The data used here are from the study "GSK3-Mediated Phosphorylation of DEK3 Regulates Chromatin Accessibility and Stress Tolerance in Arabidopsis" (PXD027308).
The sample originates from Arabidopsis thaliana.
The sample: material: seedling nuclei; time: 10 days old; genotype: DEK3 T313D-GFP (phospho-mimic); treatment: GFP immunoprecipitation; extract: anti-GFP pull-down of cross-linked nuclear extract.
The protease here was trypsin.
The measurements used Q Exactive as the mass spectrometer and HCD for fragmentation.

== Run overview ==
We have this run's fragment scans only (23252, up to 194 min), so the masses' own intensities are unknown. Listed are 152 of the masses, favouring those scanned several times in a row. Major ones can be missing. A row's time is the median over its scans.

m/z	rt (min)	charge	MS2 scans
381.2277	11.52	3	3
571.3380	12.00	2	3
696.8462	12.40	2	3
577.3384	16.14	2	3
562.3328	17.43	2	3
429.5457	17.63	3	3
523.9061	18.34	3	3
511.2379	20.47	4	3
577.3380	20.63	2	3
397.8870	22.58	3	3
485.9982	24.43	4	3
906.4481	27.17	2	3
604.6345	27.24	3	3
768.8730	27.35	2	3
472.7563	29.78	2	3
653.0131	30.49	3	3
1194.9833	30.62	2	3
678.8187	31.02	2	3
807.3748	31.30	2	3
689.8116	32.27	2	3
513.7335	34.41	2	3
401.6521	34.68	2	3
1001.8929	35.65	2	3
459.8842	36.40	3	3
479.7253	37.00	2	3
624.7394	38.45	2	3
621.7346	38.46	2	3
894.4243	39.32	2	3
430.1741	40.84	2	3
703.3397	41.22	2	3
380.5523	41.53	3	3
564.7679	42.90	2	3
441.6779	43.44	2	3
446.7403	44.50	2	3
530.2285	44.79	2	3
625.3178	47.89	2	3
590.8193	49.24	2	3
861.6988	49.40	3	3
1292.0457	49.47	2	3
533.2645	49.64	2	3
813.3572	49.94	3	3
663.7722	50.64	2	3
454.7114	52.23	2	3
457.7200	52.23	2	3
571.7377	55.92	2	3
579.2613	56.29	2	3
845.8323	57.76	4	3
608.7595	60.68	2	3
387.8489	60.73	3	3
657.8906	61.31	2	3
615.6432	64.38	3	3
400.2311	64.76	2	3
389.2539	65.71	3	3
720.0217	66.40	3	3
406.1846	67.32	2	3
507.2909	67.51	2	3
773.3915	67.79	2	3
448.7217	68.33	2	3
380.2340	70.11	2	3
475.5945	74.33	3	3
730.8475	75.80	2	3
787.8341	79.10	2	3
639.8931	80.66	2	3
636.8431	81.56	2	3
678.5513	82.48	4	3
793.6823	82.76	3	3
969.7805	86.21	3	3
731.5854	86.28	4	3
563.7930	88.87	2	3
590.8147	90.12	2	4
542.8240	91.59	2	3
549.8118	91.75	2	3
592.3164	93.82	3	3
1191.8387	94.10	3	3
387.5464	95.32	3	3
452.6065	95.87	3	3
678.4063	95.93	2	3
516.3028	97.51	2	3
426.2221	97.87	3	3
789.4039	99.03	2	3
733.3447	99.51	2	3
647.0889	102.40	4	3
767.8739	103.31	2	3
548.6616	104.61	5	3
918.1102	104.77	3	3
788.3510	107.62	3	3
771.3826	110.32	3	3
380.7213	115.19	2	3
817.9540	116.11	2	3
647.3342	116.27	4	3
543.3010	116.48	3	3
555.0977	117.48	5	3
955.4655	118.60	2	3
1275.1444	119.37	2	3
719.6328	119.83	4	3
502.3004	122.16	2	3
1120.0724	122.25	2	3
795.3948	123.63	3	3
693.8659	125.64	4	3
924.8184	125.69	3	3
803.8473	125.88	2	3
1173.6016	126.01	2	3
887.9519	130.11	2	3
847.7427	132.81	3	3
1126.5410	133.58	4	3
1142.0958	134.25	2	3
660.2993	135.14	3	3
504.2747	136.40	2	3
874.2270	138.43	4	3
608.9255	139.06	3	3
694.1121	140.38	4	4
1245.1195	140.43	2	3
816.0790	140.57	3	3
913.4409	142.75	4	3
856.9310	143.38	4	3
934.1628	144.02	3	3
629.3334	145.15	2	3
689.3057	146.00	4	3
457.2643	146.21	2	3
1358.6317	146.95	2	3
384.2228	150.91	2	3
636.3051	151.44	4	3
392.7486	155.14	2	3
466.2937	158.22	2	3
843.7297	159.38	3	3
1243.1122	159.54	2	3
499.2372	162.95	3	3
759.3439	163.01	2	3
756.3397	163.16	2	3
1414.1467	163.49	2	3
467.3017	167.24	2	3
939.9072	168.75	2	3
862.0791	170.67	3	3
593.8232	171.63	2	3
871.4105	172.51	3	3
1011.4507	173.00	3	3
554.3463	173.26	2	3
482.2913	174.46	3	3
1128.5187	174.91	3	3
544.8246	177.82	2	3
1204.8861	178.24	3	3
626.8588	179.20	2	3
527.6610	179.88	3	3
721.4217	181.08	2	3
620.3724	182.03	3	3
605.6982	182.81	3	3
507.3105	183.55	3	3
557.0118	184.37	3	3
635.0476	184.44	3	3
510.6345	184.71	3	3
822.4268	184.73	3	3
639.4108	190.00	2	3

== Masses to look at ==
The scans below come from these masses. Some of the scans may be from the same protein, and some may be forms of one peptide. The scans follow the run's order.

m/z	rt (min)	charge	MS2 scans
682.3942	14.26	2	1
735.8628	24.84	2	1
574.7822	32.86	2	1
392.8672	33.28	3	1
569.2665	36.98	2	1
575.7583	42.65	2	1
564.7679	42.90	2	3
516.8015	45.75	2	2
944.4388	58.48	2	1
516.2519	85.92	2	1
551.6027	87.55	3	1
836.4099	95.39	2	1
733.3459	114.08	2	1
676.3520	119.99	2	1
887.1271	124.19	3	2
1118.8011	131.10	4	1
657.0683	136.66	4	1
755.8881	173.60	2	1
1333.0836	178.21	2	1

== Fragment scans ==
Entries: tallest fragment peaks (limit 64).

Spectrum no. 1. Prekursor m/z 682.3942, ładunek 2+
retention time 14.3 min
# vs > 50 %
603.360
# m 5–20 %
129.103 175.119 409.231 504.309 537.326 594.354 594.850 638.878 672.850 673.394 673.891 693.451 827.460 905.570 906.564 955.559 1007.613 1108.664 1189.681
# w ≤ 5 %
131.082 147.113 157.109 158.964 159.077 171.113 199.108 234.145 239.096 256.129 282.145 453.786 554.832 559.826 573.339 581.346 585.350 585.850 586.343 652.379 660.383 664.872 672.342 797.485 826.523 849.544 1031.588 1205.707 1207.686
Rank 1: SAPTTGGVK[+28.0313]KPHR
Confidence: 90%
Next best: none found
From: Histone H3.3 (HTR4, P59169) (or a close relative)
Ions assigned: 131.08 [a2], 157.11 [y1-H2O], 159.08 [b2], 171.11 [int. PT-CO], 175.12 [y1], 199.11 [int. PT], 256.13 [b3], 409.23 [y3], 453.79 [y8++], 504.31 [y9++], 537.33 [y4], 554.83 [y10++], 594.35 [y11-H2O++], 594.85 [y11-NH3++], 603.36 [y11++], 638.88 [y12++], 673.39 [prec-H2O++], 673.89 [prec-H2O++ 13C], 693.45 [y5], 827.46 [b9], 849.54 [y7], 906.56 [y8], 955.56 [b10], 1007.61 [y9], 1108.66 [y10], 1205.71 [y11]

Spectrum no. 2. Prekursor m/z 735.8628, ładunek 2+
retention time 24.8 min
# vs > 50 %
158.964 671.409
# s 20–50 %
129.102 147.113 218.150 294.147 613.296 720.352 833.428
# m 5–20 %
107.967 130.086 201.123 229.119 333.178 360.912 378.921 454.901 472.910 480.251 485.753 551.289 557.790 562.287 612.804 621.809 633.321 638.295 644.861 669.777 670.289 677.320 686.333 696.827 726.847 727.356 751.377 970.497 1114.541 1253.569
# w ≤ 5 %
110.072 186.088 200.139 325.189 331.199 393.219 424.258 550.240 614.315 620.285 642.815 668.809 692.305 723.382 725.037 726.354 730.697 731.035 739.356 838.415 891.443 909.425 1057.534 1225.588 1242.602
Rank 1: VEQGSHISATQDAK
Confidence: 99%
Next best: none found
From: DNA topoisomerase 1 beta (TOP1B, Q9FJ79)
Ions assigned: 110.07 [imm. H], 129.10 [y1-H2O], 130.09 [y1-NH3], 147.11 [y1], 186.09 [int. QG], 200.14 [y2-H2O], 201.12 [a2], 218.15 [y2], 229.12 [b2], 333.18 [y3], 485.75 [y9++], 562.29 [y5], 612.80 [y12-H2O++], 613.30 [y12-NH3++], 620.29 [b6-H2O], 621.81 [y12++], 633.32 [y6], 638.30 [b6], 677.32 [y13-H2O++], 686.33 [y13++], 720.35 [y7], 723.38 [a7], 726.85 [prec-H2O++], 727.36 [prec-NH3++], 751.38 [b7], 833.43 [y8], 838.42 [b8], 891.44 [b9-H2O], 909.43 [b9], 970.50 [y9], 1057.53 [y10], 1114.54 [y11], 1225.59 [y12-NH3], 1242.60 [y12], 1253.57 [b12]

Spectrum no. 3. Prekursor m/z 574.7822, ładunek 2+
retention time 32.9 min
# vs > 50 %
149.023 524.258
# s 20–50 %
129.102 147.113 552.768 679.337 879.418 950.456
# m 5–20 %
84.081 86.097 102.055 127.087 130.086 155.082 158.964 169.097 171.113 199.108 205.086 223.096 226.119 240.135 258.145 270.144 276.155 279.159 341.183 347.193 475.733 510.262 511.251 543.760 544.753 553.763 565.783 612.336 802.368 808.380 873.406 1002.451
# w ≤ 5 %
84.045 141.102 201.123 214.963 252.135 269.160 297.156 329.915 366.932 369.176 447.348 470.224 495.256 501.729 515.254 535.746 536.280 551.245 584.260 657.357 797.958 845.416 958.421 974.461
Rank 1: not identified

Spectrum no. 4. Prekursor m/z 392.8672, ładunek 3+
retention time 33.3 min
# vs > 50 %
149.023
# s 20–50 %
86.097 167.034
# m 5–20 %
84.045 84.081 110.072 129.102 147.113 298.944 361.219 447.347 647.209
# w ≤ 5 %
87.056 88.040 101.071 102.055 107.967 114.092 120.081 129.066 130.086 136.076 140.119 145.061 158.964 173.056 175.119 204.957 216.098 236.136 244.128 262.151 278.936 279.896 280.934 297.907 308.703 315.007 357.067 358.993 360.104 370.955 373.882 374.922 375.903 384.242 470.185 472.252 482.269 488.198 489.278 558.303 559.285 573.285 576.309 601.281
Rank 1: KDDEISQVSR
Confidence: 99%
Next best: none found
From: Sister chromatid cohesion protein PDS5 homolog C (PDS5C, Q8GUP3)
Ions assigned: 84.05 [imm. E-H2O], 84.08 [imm. K-NH3], 86.10 [imm. L/I], 88.04 [imm. D], 101.07 [imm. Q], 102.06 [imm. E], 175.12 [y1], 236.14 [y4-H2O++], 244.13 [b2], 262.15 [y2], 361.22 [y3], 470.19 [b4-H2O], 472.25 [y4-NH3], 488.20 [b4], 489.28 [y4], 558.30 [y5-H2O], 559.29 [y5-NH3], 573.29 [a5], 576.31 [y5], 601.28 [b5]

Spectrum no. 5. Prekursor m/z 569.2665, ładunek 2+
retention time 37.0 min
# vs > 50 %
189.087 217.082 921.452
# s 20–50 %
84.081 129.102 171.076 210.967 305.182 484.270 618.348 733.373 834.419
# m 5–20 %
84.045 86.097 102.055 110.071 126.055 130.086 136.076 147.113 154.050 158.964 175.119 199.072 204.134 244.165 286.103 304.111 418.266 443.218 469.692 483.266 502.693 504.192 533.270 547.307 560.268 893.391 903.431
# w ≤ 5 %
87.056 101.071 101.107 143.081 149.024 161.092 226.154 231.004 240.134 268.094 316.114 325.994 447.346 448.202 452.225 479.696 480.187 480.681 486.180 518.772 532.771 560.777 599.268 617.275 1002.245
Rank 1: SESTDAEITGK
Confidence: 99%
Next best: none found
From: Sister chromatid cohesion protein PDS5 homolog D (PDS5D, A8MRD9)
Ions assigned: 84.05 [imm. E-H2O], 84.08 [imm. K-NH3], 86.10 [imm. L/I], 101.11 [imm. K], 102.06 [imm. E], 129.10 [y1-H2O], 130.09 [y1-NH3], 147.11 [y1], 189.09 [a2], 199.07 [b2-H2O], 204.13 [y2], 217.08 [b2], 286.10 [b3-H2O], 304.11 [b3], 305.18 [y3], 316.11 [int. DAE], 418.27 [y4], 452.23 [y9-H2O++], 547.31 [y5], 618.35 [y6], 733.37 [y7], 834.42 [y8], 921.45 [y9]

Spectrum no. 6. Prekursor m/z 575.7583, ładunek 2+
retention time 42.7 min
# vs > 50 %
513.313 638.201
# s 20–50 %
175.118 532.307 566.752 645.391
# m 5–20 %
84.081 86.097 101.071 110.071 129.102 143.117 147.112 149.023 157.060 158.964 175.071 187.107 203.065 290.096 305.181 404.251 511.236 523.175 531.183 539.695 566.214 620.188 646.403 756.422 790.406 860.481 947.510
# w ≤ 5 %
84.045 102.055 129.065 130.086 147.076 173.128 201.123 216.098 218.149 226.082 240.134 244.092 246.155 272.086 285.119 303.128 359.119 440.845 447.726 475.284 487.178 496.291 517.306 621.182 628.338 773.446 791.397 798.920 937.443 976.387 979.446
Rank 1: ENAGEDPGLAR with a sodium ion in place of a proton (+21.982 Da) (unlocalised)
Confidence: 90%
Next best: none found
Ions assigned: 84.05 [imm. E-H2O], 86.10 [imm. L/I], 101.07 [int. AG-CO], 102.06 [a1], 129.07 [int. AG], 175.12 [y1], 216.10 [a2], 226.08 [b2-H2O], 244.09 [b2], 246.16 [y2], 496.29 [y5-NH3], 511.24 [y10++], 513.31 [y5], 523.18 [b5], 566.75 [prec-H2O++], 620.19 [b6-H2O], 628.34 [y6], 638.20 [b6], 976.39 [b10]

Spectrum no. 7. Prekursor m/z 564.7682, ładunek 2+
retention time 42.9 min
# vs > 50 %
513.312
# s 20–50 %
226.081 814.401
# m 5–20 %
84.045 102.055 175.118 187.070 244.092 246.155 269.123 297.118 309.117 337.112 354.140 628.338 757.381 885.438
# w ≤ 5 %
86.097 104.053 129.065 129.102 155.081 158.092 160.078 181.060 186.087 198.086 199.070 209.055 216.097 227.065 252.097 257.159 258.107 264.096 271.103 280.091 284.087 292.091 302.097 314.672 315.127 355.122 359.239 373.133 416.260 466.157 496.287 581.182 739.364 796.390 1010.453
Compared with scan 6, the neutral mass is about 21.98 Da lighter. The peaks in common include that scan's b2, y1, y2, y5 and y6.
Rank 1: ENAGEDPGLAR
Confidence: 99%
Next best: none found
Ions assigned: 84.05 [imm. E-H2O], 86.10 [imm. L/I], 102.06 [a1], 129.07 [int. AG], 155.08 [int. PG], 158.09 [y1-NH3], 175.12 [y1], 186.09 [int. NA], 187.07 [int. GE], 216.10 [a2], 226.08 [b2-H2O], 227.07 [b2-NH3], 244.09 [b2], 246.16 [y2], 257.16 [y5++], 258.11 [int. AGE], 284.09 [int. GED-H2O], 297.12 [b3-H2O], 302.10 [int. GED], 314.67 [y6++], 315.13 [b3], 354.14 [b4-H2O], 355.12 [b4-NH3], 359.24 [y3], 373.13 [int. AGED], 416.26 [y4], 496.29 [y5-NH3], 513.31 [y5], 628.34 [y6], 739.36 [y7-H2O], 757.38 [y7], 796.39 [y8-H2O], 814.40 [y8], 885.44 [y9]

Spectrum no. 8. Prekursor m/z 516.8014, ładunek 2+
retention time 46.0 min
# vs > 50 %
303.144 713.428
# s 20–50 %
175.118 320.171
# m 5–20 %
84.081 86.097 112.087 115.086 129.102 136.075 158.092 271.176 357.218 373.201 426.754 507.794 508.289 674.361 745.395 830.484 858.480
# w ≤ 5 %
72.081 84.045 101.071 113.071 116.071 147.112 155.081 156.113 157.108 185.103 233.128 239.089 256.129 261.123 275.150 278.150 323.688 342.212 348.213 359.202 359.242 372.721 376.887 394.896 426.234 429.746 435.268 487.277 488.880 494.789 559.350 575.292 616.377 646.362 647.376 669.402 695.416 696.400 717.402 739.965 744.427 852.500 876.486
Rank 1: YRPGTVALR
Confidence: 99%
Next best: none found
From: Histone H3.3 (HTR4, P59169) (or a close relative)
Ions assigned: 72.08 [imm. V], 86.10 [imm. L/I], 112.09 [imm. R-NH3], 136.08 [imm. Y], 155.08 [int. PG], 157.11 [y1-H2O], 158.09 [y1-NH3], 175.12 [y1], 256.13 [int. PGT], 271.18 [y2-NH3], 303.14 [b2-NH3], 320.17 [b2], 342.21 [y3-NH3], 348.21 [y7-H2O++], 357.22 [y7++], 359.24 [y3], 373.20 [b7++], 426.23 [int. PGTVA], 426.75 [y8-NH3++], 429.75 [b8++], 435.27 [y8++], 507.79 [prec-H2O++], 508.29 [prec-NH3++], 559.35 [y5], 575.29 [b5], 616.38 [y6], 646.36 [a6], 674.36 [b6], 695.42 [y7-H2O], 696.40 [y7-NH3], 713.43 [y7], 717.40 [a7], 745.40 [b7], 830.48 [a8], 852.50 [y8-NH3], 858.48 [b8]

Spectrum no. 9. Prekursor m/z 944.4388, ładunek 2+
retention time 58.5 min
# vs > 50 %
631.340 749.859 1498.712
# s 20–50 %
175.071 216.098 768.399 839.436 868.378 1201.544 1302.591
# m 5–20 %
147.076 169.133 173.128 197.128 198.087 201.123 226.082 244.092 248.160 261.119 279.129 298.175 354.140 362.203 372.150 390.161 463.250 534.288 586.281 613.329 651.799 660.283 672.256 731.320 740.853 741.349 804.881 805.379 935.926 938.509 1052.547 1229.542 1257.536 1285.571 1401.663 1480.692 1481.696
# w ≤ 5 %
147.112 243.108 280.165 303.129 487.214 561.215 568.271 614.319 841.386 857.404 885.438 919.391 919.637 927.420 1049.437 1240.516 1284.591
Rank 1: SSSQPVTC[+45.9877]NVAHPATNTK
Confidence: 90%
Next best: none found
Ions assigned: 147.08 [a2], 147.11 [y1], 169.13 [int. PV-CO], 173.13 [int. VT-CO], 175.07 [b2], 197.13 [int. PV], 198.09 [int. SQ-H2O], 201.12 [int. VT], 216.10 [int. SQ], 244.09 [b3-H2O], 248.16 [y2], 280.17 [int. PVT-H2O], 298.18 [int. PVT], 303.13 [int. SSQ], 362.20 [y3], 372.15 [b4-H2O], 390.16 [b4], 463.25 [y4], 487.21 [b5], 534.29 [y5], 561.22 [int. PVTC[+45.9877]N], 568.27 [b6-H2O], 586.28 [b6], 613.33 [y6-H2O], 614.32 [y6-NH3], 631.34 [y6], 651.80 [y12++], 660.28 [int. PVTC[+45.9877]NV], 740.85 [y14-H2O++], 741.35 [y14-NH3++], 749.86 [y14++], 768.40 [y7], 804.88 [y15-H2O++], 805.38 [y15-NH3++], 839.44 [y8], 857.40 [y16++], 935.93 [prec-NH3++], 938.51 [y9], 1049.44 [b10], 1052.55 [y10], 1201.54 [y11], 1229.54 [a12], 1240.52 [b12-NH3], 1257.54 [b12], 1284.59 [y12-H2O], 1285.57 [y12-NH3], 1302.59 [y12], 1401.66 [y13], 1480.69 [y14-H2O], 1481.70 [y14-NH3], 1498.71 [y14]

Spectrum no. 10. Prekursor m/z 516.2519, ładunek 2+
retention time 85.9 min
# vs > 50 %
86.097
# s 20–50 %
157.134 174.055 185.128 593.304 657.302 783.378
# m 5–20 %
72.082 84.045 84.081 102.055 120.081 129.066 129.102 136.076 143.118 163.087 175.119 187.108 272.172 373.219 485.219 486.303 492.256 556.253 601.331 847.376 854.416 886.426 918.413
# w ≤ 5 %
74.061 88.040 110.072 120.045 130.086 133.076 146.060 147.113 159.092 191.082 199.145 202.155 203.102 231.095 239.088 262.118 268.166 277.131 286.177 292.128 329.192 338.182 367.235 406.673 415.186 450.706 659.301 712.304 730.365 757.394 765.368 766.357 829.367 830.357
Rank 1: LAW[+3.9949]TAM[+15.9949]YR
Confidence: 90%
Next best: none found
From: Large ribosomal subunit protein eL24y (RPL24B, P38666)
Ions assigned: 74.06 [imm. T], 86.10 [imm. L/I], 136.08 [imm. Y], 157.13 [a2], 159.09 [imm. W], 175.12 [y1], 185.13 [b2], 262.12 [int. AW[+3.9949]], 292.13 [int. W[+3.9949]T], 338.18 [y2], 415.19 [y6-H2O++], 450.71 [y7-H2O++], 485.22 [y3], 492.26 [y4-CH4SO], 556.25 [y4], 593.30 [y5-CH4SO], 657.30 [y5], 783.38 [y6-CH4SO], 829.37 [y6-H2O], 830.36 [y6-NH3], 847.38 [y6], 854.42 [y7-CH4SO], 918.41 [y7]

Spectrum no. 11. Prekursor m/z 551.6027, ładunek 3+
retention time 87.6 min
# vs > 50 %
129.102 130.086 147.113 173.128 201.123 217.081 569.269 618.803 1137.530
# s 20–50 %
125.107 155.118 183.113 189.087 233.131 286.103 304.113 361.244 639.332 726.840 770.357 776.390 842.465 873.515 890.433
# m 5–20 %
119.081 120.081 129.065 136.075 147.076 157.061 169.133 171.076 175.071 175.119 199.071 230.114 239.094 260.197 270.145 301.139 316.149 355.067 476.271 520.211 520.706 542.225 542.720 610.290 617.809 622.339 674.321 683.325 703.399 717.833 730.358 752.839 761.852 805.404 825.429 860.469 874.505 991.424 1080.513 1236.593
Rank 1: LSSEVGW[+3.9949]NHYDTIK
Confidence: 90%
Next best: none found
From: Large ribosomal subunit protein uL13z (RPL13AA, Q9SFU1) (or a close relative)
Ions assigned: 129.10 [y1-H2O], 130.09 [y1-NH3], 136.08 [imm. Y], 147.08 [int. SS-CO], 147.11 [y1], 157.06 [int. SS-H2O], 173.13 [a2], 175.07 [int. SS], 183.11 [b2-H2O], 189.09 [int. SE-CO], 199.07 [int. SE-H2O], 201.12 [b2], 217.08 [int. SE], 260.20 [y2], 270.15 [b3-H2O], 286.10 [int. SSE-H2O], 304.11 [int. SSE], 316.15 [int. SEV], 361.24 [y3], 476.27 [y4], 569.27 [y9++], 610.29 [y10-NH3++], 618.80 [y10++], 639.33 [y5], 674.32 [y11-H2O++], 683.33 [y11++], 717.83 [y12-H2O++], 726.84 [y12++], 770.36 [y13++], 776.39 [y6], 890.43 [y7], 1080.51 [y8], 1137.53 [y9], 1236.59 [y10]

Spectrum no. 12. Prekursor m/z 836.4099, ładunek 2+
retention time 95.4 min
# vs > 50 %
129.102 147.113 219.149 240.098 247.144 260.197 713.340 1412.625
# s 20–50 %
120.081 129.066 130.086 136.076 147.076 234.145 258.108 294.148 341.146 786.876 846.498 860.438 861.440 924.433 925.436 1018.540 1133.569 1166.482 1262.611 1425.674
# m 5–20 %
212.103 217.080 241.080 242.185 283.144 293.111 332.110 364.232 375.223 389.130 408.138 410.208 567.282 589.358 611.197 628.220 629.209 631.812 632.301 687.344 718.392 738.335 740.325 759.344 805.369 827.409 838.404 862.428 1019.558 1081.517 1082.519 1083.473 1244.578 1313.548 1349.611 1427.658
Rank 1: VFYEDGDKETLDLK
Confidence: 99%
Next best: none found
From: Tudor/PWWP/MBT superfamily protein (At5g10950, Q9LEU5)
Ions assigned: 120.08 [imm. F], 129.10 [y1-H2O], 130.09 [y1-NH3], 136.08 [imm. Y], 147.11 [y1], 219.15 [a2], 242.19 [y2-H2O], 247.14 [b2], 260.20 [y2], 293.11 [int. YE], 375.22 [y3], 408.14 [int. YED], 410.21 [b3], 567.28 [y10++], 589.36 [y5], 631.81 [y11++], 713.34 [y12++], 718.39 [y6], 786.88 [y13++], 827.41 [prec-H2O++], 846.50 [y7], 1018.54 [y9], 1083.47 [b9], 1133.57 [y10], 1262.61 [y11], 1412.63 [b12], 1425.67 [y12]

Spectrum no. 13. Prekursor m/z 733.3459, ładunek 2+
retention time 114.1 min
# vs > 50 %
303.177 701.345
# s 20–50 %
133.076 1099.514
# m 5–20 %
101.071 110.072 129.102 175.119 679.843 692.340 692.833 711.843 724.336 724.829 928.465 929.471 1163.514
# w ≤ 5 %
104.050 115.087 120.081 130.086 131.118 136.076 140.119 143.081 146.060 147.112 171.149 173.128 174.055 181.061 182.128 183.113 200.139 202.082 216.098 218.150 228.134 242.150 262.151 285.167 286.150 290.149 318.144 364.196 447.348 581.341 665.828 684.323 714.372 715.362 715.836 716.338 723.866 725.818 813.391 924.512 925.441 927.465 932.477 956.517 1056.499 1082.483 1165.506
Rank 1: no confident match

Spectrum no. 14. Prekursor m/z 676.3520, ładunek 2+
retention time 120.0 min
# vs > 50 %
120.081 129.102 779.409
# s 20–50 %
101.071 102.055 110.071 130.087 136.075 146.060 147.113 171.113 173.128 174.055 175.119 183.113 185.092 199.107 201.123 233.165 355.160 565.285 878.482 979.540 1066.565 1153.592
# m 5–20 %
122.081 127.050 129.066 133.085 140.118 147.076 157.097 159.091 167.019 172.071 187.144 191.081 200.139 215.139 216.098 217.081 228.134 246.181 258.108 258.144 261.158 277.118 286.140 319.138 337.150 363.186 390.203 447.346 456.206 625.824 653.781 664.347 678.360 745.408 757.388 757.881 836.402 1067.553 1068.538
Rank 1: TPSSTVTLGC[+45.9877]LVK
Confidence: 90%
Next best: none found
Ions assigned: 129.10 [y1-H2O], 130.09 [y1-NH3], 147.11 [y1], 171.11 [a2], 199.11 [b2], 246.18 [y2], 258.14 [a3], 286.14 [b3], 355.16 [b4-H2O], 456.21 [b5-H2O], 565.29 [y5], 625.82 [y12++], 678.36 [y6], 779.41 [y7], 878.48 [y8], 979.54 [y9], 1066.57 [y10], 1153.59 [y11]

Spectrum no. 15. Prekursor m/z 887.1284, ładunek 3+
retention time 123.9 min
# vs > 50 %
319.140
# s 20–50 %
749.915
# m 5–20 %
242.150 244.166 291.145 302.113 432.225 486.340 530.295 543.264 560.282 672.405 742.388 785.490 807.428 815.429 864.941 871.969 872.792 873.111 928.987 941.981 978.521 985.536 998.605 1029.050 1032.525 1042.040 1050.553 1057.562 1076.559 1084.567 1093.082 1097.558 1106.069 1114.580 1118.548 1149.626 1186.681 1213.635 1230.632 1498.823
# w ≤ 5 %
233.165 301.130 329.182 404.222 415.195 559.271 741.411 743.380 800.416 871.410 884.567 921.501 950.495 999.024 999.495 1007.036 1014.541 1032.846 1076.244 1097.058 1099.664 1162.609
Rank 1: EPVKPVRSIVPQNSGIGSWKMPSK plus a calcium ion in place of two protons (+37.947 Da), site not determined
Confidence: 25%
Next best: SVEEVASEIQPFLRGAGSIAGASASPK selected as M+1 [15%]
From: Protein SWOLLEN 1 (SWO1, F4JP43), if the peptide is right
Ions assigned under the best match: 432.23 [y7++], 1084.57 [y20++], 1213.64 [b22++]

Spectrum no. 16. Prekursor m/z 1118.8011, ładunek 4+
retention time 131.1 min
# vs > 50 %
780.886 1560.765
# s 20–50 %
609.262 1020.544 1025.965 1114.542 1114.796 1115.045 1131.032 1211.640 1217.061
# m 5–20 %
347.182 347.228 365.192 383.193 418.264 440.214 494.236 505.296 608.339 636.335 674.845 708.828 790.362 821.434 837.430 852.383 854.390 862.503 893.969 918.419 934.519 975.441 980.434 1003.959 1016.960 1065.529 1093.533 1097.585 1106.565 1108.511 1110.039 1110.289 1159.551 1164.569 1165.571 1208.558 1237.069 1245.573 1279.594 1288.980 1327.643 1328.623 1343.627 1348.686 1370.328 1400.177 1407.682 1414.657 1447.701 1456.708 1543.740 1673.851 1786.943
Rank 1: no reliable match

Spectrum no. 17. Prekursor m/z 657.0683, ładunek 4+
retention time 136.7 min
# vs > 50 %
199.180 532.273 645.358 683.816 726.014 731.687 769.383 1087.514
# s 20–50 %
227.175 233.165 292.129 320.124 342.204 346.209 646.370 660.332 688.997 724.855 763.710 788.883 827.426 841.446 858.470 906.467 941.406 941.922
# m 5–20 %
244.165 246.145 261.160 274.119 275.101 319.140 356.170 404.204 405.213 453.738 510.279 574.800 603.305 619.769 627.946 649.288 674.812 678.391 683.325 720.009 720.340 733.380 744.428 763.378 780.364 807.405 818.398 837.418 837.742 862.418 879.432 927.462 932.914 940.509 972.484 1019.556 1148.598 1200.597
Rank 1: none found

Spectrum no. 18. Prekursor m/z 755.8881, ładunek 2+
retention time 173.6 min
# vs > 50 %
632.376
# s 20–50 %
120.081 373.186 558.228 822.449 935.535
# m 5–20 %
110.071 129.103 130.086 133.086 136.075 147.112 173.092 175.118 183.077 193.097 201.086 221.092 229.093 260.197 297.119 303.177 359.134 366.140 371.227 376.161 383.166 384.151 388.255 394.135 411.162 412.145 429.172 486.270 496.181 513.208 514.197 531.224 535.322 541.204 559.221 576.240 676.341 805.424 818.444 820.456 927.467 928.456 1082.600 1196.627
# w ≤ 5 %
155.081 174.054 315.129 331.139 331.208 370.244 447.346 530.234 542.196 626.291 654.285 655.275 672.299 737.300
Rank 1: EANNFLW[+3.9949]PFQLK
Confidence: 90%
Next best: none found
From: Large ribosomal subunit protein uL30y (RPL7B, P60040) (or a close relative)
Ions assigned: 120.08 [imm. F], 129.10 [y1-H2O], 130.09 [y1-NH3], 147.11 [y1], 173.09 [a2], 183.08 [b2-H2O], 201.09 [b2], 229.09 [int. NN], 260.20 [y2], 297.12 [b3-H2O], 315.13 [b3], 370.24 [y3-H2O], 371.23 [y3-NH3], 373.19 [int. PFQ], 376.16 [int. NNF], 388.26 [y3], 411.16 [b4-H2O], 412.15 [b4-NH3], 429.17 [b4], 486.27 [int. PFQL], 535.32 [y4], 558.23 [b5-H2O], 576.24 [b5], 632.38 [y5], 672.30 [b6-NH3], 805.42 [y6-NH3], 822.45 [y6], 935.54 [y7], 1082.60 [y8]

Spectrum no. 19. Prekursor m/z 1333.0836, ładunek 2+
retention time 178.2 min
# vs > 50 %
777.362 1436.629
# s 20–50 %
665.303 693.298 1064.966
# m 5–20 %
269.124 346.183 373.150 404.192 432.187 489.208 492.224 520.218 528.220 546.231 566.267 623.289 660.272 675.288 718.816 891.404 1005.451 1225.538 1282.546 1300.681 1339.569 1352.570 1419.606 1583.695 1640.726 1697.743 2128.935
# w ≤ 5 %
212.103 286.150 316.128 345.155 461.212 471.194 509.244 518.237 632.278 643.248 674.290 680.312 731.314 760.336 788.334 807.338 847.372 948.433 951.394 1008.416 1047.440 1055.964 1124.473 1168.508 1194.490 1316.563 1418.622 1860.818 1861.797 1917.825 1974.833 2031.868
Rank 1: QFGGFPGGGYGGFPGGGYGGNPGGGYGNR
Confidence: 99%
Next best: none found
From: Glycine-rich protein (At2g05540, A0A178VXA9)
Ions assigned: 212.10 [int. NP], 269.12 [int. GNP], 316.13 [b3-NH3], 346.18 [y3], 373.15 [b4-NH3], 432.19 [int. PGGGY], 489.21 [int. PGGGYG], 492.22 [y4-NH3], 509.24 [y4], 520.22 [b5-NH3], 566.27 [y5], 623.29 [y6], 674.29 [b7-NH3], 680.31 [y7], 718.82 [y16++], 731.31 [b8-NH3], 760.34 [y8-NH3], 777.36 [y8], 788.33 [b9-NH3], 891.40 [y9], 948.43 [y10], 951.39 [b10-NH3], 1005.45 [y11], 1008.42 [b11-NH3], 1064.97 [y24++], 1168.51 [y12], 1225.54 [y13], 1282.55 [y14], 1339.57 [y15], 1419.61 [y16-NH3], 1436.63 [y16], 1583.70 [y17], 1640.73 [y18], 1697.74 [y19], 1860.82 [y20], 1917.83 [y21], 1974.83 [y22], 2031.87 [y23], 2128.94 [y24]

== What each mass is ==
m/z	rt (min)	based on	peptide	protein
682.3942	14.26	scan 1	SAPTTGGVK[+28.0313]KPHR	HTR4 (or a close relative)
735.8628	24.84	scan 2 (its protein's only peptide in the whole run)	VEQGSHISATQDAK	TOP1B (rests on one peptide)
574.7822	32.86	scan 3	unlabelled	-
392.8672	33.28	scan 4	KDDEISQVSR	PDS5C
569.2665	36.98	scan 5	SESTDAEITGK	PDS5D
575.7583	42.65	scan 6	ENAGEDPGLAR with a sodium ion in place of a proton (+21.982 Da) (unlocalised)	-
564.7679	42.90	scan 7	ENAGEDPGLAR	-
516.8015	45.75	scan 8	YRPGTVALR	HTR4 (or a close relative)
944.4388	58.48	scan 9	SSSQPVTC[+45.9877]NVAHPATNTK	-
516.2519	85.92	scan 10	LAW[+3.9949]TAM[+15.9949]YR	RPL24B
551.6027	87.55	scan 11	LSSEVGW[+3.9949]NHYDTIK	RPL13AA (or a close relative)
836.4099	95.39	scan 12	VFYEDGDKETLDLK	Tudor/PWWP/MBT superfamily protein (Q9LEU5)
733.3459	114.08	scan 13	unlabelled	-
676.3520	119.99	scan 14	TPSSTVTLGC[+45.9877]LVK	-
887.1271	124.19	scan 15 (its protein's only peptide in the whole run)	EPVKPVRSIVPQNSGIGSWKMPSK plus a calcium ion in place of two protons (+37.947 Da), site not determined (only a guess)	SWO1, if the peptide is right (rests on one peptide)
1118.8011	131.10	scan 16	unlabelled	-
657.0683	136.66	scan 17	unlabelled	-
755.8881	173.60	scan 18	EANNFLW[+3.9949]PFQLK	RPL7B (or a close relative)
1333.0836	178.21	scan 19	QFGGFPGGGYGGFPGGGYGGNPGGGYGNR	Glycine-rich protein (A0A178VXA9)

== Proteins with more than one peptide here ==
- Scans 1 and 8: 2 peptides of Histone H3.3 (HTR4, P59169). These scans cover residues 29-50 of its 136 residues. Each could also come from a close relative.